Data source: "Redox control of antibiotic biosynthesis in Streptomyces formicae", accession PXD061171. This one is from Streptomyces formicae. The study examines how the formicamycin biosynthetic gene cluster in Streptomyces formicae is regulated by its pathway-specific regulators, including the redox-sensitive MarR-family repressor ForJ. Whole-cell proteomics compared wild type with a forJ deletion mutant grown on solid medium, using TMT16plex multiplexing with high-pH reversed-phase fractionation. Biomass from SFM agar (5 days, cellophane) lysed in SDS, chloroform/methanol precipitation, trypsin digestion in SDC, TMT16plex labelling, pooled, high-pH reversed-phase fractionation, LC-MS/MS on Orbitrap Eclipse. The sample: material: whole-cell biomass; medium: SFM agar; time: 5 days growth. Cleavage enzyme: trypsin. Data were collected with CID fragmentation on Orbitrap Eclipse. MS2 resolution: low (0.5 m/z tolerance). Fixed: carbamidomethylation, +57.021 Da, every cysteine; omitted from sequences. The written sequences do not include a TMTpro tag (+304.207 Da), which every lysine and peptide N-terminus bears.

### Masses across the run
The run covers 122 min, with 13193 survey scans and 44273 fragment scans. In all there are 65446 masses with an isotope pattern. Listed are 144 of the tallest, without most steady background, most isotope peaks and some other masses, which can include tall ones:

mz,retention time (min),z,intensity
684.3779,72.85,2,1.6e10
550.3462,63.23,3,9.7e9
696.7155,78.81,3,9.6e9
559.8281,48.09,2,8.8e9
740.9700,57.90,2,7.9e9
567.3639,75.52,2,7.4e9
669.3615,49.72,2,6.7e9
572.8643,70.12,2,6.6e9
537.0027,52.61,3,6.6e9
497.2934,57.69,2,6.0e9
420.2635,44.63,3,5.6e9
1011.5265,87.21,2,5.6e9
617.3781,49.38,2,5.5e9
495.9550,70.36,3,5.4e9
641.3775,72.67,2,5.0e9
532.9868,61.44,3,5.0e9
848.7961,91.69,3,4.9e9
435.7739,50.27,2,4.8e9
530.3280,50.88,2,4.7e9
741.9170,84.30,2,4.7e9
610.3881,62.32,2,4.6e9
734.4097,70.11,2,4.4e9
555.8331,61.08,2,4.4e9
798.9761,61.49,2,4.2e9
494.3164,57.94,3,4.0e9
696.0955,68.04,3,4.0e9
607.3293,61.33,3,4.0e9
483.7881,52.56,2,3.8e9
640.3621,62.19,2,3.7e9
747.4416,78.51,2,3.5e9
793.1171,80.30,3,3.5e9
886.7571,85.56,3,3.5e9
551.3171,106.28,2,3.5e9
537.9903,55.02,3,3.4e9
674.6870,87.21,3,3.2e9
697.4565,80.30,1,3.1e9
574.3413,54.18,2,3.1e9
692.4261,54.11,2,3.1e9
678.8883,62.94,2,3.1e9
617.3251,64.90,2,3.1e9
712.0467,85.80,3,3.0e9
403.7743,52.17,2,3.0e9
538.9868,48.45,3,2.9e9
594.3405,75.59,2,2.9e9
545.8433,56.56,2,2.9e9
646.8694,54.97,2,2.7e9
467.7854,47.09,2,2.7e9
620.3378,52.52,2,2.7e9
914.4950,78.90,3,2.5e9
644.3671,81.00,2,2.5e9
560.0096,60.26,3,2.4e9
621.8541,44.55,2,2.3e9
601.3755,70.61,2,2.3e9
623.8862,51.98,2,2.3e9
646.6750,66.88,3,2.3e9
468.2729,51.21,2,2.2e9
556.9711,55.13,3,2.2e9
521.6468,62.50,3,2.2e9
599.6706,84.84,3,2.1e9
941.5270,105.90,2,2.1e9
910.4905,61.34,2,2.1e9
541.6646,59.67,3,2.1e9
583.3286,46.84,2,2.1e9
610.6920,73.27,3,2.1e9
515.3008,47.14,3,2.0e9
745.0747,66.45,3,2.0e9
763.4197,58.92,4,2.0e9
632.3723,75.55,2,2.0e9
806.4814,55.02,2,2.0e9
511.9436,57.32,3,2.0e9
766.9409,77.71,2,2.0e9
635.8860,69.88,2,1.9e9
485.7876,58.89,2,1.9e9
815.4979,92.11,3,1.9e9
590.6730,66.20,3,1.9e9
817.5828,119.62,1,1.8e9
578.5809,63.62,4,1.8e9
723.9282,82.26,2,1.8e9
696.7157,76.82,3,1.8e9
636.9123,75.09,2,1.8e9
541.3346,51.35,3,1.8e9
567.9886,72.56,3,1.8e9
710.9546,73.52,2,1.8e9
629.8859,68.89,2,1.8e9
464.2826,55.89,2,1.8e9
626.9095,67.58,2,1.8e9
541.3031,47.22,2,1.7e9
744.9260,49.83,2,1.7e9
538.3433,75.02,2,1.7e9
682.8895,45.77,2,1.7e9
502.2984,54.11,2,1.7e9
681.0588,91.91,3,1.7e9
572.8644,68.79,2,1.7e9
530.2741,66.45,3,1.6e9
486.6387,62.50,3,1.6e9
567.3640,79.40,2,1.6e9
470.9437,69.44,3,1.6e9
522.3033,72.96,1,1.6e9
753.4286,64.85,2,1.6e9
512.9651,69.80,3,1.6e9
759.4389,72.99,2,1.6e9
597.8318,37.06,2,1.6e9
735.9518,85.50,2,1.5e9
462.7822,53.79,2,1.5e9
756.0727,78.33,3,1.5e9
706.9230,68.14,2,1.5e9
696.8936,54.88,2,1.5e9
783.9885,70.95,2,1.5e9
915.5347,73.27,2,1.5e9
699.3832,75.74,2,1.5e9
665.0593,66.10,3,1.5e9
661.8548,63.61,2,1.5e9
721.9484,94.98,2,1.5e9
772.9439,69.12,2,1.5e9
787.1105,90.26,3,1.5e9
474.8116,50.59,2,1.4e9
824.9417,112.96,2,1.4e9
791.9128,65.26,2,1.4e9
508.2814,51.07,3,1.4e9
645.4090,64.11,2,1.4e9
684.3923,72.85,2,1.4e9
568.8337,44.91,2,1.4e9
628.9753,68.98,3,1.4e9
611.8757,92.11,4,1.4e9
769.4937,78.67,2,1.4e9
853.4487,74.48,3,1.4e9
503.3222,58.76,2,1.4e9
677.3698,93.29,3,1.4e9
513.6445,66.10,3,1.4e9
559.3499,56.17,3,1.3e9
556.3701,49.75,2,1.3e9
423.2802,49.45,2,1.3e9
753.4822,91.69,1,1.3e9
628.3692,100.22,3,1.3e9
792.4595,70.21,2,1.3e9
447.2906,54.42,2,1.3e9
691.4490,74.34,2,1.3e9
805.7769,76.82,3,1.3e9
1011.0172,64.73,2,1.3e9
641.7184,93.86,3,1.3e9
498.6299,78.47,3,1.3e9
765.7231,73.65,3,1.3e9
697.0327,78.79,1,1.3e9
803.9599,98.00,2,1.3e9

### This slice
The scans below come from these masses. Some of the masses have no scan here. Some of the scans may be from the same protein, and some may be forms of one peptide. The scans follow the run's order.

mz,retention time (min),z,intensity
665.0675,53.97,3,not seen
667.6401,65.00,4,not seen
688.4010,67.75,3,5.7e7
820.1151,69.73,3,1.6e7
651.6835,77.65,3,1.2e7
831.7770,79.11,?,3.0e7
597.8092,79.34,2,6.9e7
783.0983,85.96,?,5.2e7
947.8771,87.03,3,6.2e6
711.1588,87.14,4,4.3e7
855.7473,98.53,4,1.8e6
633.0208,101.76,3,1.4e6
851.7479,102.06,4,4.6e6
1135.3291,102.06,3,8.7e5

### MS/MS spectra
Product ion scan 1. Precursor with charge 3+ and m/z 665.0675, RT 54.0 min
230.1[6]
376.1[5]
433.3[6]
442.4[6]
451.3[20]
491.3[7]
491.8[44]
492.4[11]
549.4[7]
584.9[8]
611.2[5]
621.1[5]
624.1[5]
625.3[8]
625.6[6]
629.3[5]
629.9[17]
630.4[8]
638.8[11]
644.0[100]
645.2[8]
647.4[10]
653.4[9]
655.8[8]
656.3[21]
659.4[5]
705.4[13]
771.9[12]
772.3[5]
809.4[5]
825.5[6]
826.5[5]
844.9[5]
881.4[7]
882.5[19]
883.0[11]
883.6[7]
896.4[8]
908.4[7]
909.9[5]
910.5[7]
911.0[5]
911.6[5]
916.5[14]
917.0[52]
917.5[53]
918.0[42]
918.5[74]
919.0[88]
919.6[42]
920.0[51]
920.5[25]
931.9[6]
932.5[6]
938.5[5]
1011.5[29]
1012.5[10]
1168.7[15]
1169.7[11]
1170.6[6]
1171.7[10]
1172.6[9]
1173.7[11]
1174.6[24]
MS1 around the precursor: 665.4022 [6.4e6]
Assignments: 376.1 -> b1 | 442.4 -> y2 2+ | 451.3 -> y1 | 491.8 -> y3 2+ | 549.4 -> y4 2+ | 584.9 -> y5 2+ | 625.3 -> a3 | 653.4 -> b3 | 771.9 -> b9 2+ | 809.4 -> y9 2+ | 825.5 -> b5 | 896.4 -> b6 | 1011.5 -> b7 | 1012.5 -> b7 iso1 | 1168.7 -> y5 | 1169.7 -> y5 iso1
Peptide matches:
- ANYTAADVKK (0.90)
Protein: Elongation factor Ts (tsf, A0A291QGI1)

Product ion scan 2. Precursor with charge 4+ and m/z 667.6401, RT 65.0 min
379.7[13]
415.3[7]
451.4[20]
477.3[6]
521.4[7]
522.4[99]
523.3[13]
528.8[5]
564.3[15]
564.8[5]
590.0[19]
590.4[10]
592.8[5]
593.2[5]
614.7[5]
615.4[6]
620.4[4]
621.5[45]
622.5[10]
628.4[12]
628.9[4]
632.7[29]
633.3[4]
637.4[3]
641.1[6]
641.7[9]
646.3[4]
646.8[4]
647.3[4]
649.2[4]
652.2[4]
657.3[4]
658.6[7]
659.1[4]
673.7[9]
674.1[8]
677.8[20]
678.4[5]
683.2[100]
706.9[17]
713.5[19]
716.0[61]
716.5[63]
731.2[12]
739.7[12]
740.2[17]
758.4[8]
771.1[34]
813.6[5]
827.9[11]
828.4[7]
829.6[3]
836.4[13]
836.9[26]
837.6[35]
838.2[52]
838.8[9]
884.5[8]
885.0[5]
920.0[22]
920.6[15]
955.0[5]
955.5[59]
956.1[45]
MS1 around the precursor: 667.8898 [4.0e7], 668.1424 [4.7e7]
Assignments: 379.7 -> y4 2+ | 451.4 -> y1 | 477.3 -> b2 | 522.4 -> y2 | 523.3 -> y2 iso1 | 564.3 -> y8 2+ | 621.5 -> y3 | 622.5 -> y3 iso1 | 628.4 -> b6 2+ | 683.2 -> b14 3+ | 706.9 -> y11 2+ | 713.5 -> b8 2+ | 716.5 -> b15 3+ | 758.4 -> y4 | 771.1 -> b9 2+ | 827.9 -> b10 2+ | 884.5 -> b11 2+ | 920.0 -> b12 2+ | 955.5 -> b13 2+
Peptide matches:
- GDKFQAVAN(deam)NLAAHVAK (0.80)
- GDKFQAVANN(deam)LAAHVAK (0.15)
Protein: Elongation factor Ts (tsf, A0A291QGI1)

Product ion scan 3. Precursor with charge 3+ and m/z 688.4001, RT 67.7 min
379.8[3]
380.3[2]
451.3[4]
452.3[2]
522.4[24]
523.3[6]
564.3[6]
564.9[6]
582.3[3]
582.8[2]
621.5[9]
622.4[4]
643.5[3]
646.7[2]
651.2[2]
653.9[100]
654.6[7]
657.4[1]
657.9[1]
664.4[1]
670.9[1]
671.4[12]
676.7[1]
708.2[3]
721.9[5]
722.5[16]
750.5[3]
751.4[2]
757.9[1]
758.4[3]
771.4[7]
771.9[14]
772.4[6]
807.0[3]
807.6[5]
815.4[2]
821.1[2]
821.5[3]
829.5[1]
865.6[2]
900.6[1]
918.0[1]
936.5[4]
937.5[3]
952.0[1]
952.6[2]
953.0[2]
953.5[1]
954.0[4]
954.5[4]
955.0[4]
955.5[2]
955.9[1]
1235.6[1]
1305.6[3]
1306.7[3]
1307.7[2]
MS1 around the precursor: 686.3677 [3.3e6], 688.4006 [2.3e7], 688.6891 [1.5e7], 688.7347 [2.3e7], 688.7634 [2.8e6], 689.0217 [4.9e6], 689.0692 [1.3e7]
Assignments: 379.8 -> y4 2+ | 451.3 -> y1 | 522.4 -> y2 | 523.3 -> y2 iso1 | 564.3 -> y8 2+ | 582.3 -> b8 2+ | 621.5 -> y3 | 622.4 -> y3 iso1 | 653.9 -> b10 2+ | 721.9 -> b11 2+ | 750.5 -> b4 | 751.4 -> b4 iso1 | 758.4 -> y4 | 771.9 -> b12 2+ | 821.5 -> b5 | 936.5 -> b6 | 937.5 -> b6 iso1 | 1305.6 -> b10
Peptide matches:
- FQAVAN(deam)NLAAHVAK (0.95)
Protein: Elongation factor Ts (tsf, A0A291QGI1)

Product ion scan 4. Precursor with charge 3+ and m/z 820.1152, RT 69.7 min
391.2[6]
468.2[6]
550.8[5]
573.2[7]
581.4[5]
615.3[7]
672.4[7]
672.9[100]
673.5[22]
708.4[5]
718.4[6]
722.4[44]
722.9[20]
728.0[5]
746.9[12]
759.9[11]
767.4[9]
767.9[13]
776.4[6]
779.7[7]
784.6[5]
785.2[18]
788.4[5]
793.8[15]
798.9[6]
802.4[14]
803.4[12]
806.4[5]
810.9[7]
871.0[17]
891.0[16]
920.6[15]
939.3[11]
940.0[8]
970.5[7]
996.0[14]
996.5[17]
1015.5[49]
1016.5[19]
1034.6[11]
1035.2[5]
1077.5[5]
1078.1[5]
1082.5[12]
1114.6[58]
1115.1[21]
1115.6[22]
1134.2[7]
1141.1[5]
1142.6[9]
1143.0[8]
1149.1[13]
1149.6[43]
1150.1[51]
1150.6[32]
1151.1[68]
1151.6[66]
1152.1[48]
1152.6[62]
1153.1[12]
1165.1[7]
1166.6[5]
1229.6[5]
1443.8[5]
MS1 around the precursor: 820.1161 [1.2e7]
Assignments: 391.2 -> y3 | 468.2 -> b1 | 550.8 -> b4 2+ | 581.4 -> b2 | 672.9 -> b6 2+ | 718.4 -> y6 | 722.4 -> b7 2+ | 806.4 -> b9 2+ | 871.0 -> b10 2+ | 920.6 -> b11 2+ | 939.3 -> y14 2+ | 996.5 -> y15 2+ | 1015.5 -> y9 | 1016.5 -> y9 iso1 | 1034.6 -> b13 2+ | 1078.1 -> b14 2+ | 1114.6 -> y10 | 1142.6 -> b15 2+ | 1443.8 -> b7
Peptide matches:
- YLSKEDVPAEVVESER (0.99)
Protein: Elongation factor Ts (tsf, A0A291QGI1)

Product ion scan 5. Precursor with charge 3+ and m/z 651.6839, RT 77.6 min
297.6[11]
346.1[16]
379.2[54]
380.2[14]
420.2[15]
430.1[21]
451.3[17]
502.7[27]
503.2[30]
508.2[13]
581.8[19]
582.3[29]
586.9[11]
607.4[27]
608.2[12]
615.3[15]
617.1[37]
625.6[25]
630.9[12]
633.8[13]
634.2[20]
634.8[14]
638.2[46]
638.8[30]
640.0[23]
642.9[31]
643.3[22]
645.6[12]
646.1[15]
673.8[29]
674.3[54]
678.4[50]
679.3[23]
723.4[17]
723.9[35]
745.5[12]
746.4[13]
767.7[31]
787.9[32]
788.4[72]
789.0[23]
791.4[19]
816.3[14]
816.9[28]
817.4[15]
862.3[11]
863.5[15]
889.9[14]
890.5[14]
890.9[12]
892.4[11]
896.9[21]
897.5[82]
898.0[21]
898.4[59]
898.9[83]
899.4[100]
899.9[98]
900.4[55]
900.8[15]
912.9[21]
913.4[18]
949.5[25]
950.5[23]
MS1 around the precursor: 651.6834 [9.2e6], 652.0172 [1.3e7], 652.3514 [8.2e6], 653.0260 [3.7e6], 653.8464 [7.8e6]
Assignments: 379.2 -> y3 | 380.2 -> y3 iso1 | 420.2 -> b1 | 508.2 -> y4 | 581.8 -> b8 2+ | 607.4 -> y5 | 608.2 -> y5 iso1 | 638.2 -> b9 2+ | 673.8 -> b10 2+ | 678.4 -> y6 | 679.3 -> y6 iso1 | 723.9 -> b11 2+ | 745.5 -> b4-NH3 | 767.7 -> y14 2+ | 787.9 -> b12 2+ | 791.4 -> y7 | 949.5 -> y9
Peptide matches:
- DRDALESALAVEGFR (0.99)
Protein: Putative transcriptional regulator, TetR family (KY5_6647c, A0A291QJP8)

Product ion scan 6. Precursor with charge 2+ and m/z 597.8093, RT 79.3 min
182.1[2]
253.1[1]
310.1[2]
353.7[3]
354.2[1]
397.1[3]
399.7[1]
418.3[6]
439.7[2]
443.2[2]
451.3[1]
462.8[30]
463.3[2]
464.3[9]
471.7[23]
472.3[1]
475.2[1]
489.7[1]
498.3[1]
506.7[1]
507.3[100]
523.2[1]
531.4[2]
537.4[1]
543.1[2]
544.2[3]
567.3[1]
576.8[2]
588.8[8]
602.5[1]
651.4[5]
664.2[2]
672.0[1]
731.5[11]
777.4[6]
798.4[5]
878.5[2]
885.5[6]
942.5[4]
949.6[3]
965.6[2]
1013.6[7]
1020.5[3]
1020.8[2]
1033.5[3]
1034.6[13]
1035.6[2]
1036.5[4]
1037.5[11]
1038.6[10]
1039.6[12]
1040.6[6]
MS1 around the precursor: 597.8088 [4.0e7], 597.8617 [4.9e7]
Assignments: 182.1 -> y1 | 253.1 -> y2 | 310.1 -> y3 | 397.1 -> y4 | 544.2 -> y5 | 588.8 -> parent-H2O 2+ | 651.4 -> b3 | 798.4 -> b4 | 885.5 -> b5 | 942.5 -> b6 | 1013.6 -> b7
Peptide matches:
- FAQFSGAY (0.90)
Protein: Elongation factor Ts (tsf, A0A291QGI1)

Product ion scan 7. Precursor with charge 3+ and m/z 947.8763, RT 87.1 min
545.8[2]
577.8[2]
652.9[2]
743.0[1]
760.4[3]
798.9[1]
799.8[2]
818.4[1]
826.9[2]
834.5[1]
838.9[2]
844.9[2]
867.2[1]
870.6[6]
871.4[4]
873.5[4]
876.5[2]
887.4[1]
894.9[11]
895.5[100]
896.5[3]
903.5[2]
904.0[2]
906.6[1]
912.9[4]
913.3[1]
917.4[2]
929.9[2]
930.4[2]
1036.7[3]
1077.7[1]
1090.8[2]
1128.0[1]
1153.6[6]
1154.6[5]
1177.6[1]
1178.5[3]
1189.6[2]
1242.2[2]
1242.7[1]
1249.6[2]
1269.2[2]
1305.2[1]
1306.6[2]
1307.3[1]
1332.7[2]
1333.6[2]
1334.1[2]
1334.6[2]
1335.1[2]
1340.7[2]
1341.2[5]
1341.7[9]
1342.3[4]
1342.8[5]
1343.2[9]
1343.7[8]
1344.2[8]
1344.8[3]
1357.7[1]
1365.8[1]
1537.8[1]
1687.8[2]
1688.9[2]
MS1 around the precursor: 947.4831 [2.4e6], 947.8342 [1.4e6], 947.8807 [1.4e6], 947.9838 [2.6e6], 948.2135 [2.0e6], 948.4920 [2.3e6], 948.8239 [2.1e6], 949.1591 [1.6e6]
Assignments: 545.8 -> y7 2+ | 652.9 -> y9 2+ | 760.4 -> b9-H2O 2+ | 894.9 -> y14-NH3 2+ or y14-H2O 2+ | 1036.7 -> b4 | 1242.2 -> b15 2+ | 1334.6 -> b17 2+
Peptide matches:
- KALDEAEGDVDKAVEALR (0.90)
Protein: Elongation factor Ts (tsf, A0A291QGI1)

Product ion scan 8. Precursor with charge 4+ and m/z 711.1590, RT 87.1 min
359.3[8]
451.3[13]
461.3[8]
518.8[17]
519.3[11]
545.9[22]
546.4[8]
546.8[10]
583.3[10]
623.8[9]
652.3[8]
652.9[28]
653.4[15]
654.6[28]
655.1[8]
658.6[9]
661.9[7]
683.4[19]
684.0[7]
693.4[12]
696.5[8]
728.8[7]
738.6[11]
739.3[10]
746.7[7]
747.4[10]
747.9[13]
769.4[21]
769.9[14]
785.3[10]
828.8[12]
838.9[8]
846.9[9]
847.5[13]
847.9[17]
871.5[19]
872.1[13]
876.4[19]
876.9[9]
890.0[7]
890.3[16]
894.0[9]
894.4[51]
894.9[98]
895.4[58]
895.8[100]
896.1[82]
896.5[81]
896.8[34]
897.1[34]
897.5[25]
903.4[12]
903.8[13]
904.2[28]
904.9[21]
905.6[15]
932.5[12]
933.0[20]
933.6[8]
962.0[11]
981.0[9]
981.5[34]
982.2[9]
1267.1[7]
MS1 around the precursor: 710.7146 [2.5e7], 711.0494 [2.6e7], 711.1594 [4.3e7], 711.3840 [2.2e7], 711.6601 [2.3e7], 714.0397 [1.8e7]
Assignments: 359.3 -> y3 | 461.3 -> b3 2+ | 518.8 -> b4 2+ | 545.9 -> y7 2+ | 583.3 -> b5 2+ | 652.9 -> y9 2+ | 683.4 -> b7 2+ | 696.5 -> y17-H2O 3+ | 728.8 -> b12 3+ | 739.3 -> y11 2+ | 769.4 -> b9 2+ | 828.8 -> b15 3+ | 838.9 -> y13 2+ | 876.4 -> b11 2+ | 890.0 -> b17 3+ | 903.4 -> y14 2+
Peptide matches:
- KALDEAEGDVDKAVEALR (0.99)
Protein: Elongation factor Ts (tsf, A0A291QGI1)

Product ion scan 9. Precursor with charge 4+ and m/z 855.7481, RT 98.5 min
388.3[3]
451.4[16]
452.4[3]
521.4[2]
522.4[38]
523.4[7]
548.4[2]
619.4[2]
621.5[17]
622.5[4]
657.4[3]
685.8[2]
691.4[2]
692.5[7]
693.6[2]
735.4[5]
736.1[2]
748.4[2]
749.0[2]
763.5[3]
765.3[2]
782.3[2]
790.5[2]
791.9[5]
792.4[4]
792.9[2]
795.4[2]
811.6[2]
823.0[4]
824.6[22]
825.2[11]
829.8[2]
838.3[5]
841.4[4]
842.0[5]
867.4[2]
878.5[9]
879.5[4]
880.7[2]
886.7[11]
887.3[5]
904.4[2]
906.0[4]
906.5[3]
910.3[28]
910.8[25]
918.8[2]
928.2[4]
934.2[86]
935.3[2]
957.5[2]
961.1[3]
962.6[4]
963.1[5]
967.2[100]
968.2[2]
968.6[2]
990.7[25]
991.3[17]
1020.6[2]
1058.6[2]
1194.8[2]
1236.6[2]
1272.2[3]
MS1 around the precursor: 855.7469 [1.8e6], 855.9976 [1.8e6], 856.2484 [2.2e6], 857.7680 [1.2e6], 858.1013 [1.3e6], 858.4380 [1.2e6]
Assignments: 451.4 -> y1 | 452.4 -> y1 iso1 | 522.4 -> y2 | 523.4 -> y2 iso1 | 621.5 -> y3 | 691.4 -> y8 2+ | 692.5 -> y4 | 693.6 -> y4 iso1 | 749.0 -> y9 2+ | 763.5 -> y5 | 841.4 -> b13 2+ | 878.5 -> b5 or y6 | 906.0 -> b14 2+ | 910.8 -> y12-H2O 2+ | 962.6 -> b15 2+ | 967.2 -> y13-H2O 2+
Peptide matches:
- TM(ox)PDLPPQIGVLVELDKADAAVAK (0.90)
Protein: Elongation factor Ts (tsf, A0A291QGI1)

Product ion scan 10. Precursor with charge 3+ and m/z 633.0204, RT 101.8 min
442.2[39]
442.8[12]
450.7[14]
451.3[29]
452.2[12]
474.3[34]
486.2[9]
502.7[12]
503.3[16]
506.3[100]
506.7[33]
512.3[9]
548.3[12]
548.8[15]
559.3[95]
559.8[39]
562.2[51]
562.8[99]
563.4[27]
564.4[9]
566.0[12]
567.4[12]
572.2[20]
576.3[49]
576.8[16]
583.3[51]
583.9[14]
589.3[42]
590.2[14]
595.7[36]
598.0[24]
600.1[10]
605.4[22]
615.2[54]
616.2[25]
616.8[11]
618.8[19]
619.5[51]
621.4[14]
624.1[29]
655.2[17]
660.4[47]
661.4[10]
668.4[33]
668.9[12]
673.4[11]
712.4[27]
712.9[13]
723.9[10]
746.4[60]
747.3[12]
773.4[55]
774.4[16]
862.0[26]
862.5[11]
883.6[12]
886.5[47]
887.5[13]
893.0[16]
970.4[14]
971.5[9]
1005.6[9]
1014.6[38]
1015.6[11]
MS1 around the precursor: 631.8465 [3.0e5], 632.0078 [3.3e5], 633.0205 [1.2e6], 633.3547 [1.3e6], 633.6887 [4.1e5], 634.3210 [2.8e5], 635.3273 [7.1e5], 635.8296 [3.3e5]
Assignments: 442.2 -> b6 2+ | 474.3 -> y4 | 506.3 -> b7 2+ | 562.2 -> b3 | 562.8 -> b8 2+ | 576.3 -> y10 2+ | 589.3 -> y5 | 590.2 -> y5 iso1 | 605.4 -> a4 | 619.5 -> b9 2+ | 655.2 -> b10 2+ | 660.4 -> y6 | 661.4 -> y6 iso1 | 668.4 -> y12 2+ | 712.4 -> b11 2+ | 746.4 -> b5 | 747.3 -> b5 iso1 | 773.4 -> y7 | 774.4 -> y7 iso1 | 862.0 -> b14 2+ | 883.6 -> b6 | 886.5 -> y8 | 887.5 -> y8 iso1 | 1014.6 -> y9 | 1015.6 -> y9 iso1
Peptide matches:
- AADALHQLLADALDR (0.99)
Protein: Putative transcriptional regulator, TetR family (KY5_6647c, A0A291QJP8)

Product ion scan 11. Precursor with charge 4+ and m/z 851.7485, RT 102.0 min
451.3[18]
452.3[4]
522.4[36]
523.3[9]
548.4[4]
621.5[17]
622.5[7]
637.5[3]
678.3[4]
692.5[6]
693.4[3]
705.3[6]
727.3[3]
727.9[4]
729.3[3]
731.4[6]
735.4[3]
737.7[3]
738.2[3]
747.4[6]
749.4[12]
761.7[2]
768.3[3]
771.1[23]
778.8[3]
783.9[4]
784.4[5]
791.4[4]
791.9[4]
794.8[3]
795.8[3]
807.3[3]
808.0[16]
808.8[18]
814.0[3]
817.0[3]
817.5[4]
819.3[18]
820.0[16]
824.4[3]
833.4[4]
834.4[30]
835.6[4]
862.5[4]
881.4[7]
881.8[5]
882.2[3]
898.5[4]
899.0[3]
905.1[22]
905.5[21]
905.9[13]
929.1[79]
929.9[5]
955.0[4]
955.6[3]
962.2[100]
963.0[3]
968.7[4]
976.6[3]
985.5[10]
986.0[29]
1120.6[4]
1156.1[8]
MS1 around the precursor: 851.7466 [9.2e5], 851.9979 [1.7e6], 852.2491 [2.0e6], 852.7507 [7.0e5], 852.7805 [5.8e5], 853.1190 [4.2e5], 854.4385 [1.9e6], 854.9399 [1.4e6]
Relative to scan 9, this peptide measures about 16.00 Da lighter. The peaks in common include that scan's y1, y2, y3 and y4.
Assignments: 451.3 -> y1 | 452.3 -> y1 iso1 | 522.4 -> y2 | 523.3 -> y2 iso1 | 621.5 -> y3 | 622.5 -> y3 iso1 | 692.5 -> y4 | 693.4 -> y4 iso1 | 731.4 -> b4-H2O | 749.4 -> b4 | 834.4 -> a5 | 862.5 -> b5
Peptide matches:
- TMPDLPPQIGVLVELDKADAAVAK (0.90)
Protein: Elongation factor Ts (tsf, A0A291QGI1)

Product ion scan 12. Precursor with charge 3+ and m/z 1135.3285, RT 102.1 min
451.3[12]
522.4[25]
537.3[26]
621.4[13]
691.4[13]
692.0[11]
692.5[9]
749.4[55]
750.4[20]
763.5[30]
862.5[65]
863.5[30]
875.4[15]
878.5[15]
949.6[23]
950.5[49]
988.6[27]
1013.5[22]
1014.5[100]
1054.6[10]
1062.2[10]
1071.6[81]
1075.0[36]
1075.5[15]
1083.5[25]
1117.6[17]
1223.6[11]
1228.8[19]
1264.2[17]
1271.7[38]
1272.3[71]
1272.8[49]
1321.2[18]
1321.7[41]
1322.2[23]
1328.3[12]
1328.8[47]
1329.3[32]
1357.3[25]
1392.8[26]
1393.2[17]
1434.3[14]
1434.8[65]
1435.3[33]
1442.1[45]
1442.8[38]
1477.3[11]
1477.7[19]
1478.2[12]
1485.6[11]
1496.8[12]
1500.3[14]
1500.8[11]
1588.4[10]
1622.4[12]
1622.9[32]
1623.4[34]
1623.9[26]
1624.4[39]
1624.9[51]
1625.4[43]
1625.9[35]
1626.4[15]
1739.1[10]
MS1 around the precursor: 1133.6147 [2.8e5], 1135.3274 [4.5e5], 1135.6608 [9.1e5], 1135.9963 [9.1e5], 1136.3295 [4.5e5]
Same neutral mass as scan 11, at another charge and at about the same time. Shared peaks include that scan's b4, b5, y1, y2 and y3.
Assignments: 451.3 -> y1 | 522.4 -> y2 | 537.3 -> b2 | 621.4 -> y3 | 691.4 -> y8 2+ | 749.4 -> b4 | 750.4 -> b4 iso1 | 763.5 -> y5 | 862.5 -> b5 | 863.5 -> b5 iso1 | 878.5 -> y6 | 949.6 -> y7 | 1223.6 -> y18 2+ | 1264.2 -> b18 2+ | 1271.7 -> y19 2+ | 1321.7 -> b19 2+ | 1328.8 -> y20 2+ | 1392.8 -> b21 2+ | 1434.8 -> y22 2+ | 1442.1 -> b22 2+ | 1477.7 -> b23 2+ | 1496.8 -> y9 | 1500.3 -> y23 2+ | 1739.1 -> y11
Peptide matches:
- TMPDLPPQIGVLVELDKADAAVAK (0.99)
Protein: Elongation factor Ts (tsf, A0A291QGI1)

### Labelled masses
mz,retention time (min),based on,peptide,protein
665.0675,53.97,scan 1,ANYTAADVKK,tsf
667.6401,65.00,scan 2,GDKFQAVAN(deam)NLAAHVAK (site uncertain),tsf
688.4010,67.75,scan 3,FQAVAN(deam)NLAAHVAK,tsf
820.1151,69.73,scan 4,YLSKEDVPAEVVESER,tsf
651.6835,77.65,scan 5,DRDALESALAVEGFR,"Putative transcriptional regulator, TetR family (A0A291QJP8)"
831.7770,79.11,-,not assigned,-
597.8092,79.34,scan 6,FAQFSGAY,tsf
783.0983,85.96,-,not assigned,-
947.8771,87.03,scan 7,KALDEAEGDVDKAVEALR,tsf
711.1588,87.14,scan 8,KALDEAEGDVDKAVEALR,tsf
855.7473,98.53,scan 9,TM(ox)PDLPPQIGVLVELDKADAAVAK,tsf
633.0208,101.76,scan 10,AADALHQLLADALDR,"Putative transcriptional regulator, TetR family (A0A291QJP8)"
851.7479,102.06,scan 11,TMPDLPPQIGVLVELDKADAAVAK,tsf
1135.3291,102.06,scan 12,TMPDLPPQIGVLVELDKADAAVAK,tsf

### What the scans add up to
- Scans 1, 2, 3, 4, 6, 7, 8, 9, 11 and 12: 7 peptides of Elongation factor Ts (tsf, A0A291QGI1). These scans cover residues 2-11, 25-42, 88-104, 144-151, 159-182 and 195-210 of its 278 residues.
- Scans 5 and 10: 2 peptides of Putative transcriptional regulator, TetR family (KY5_6647c, A0A291QJP8). These scans cover residues 54-68 and 123-137 of its 191 residues.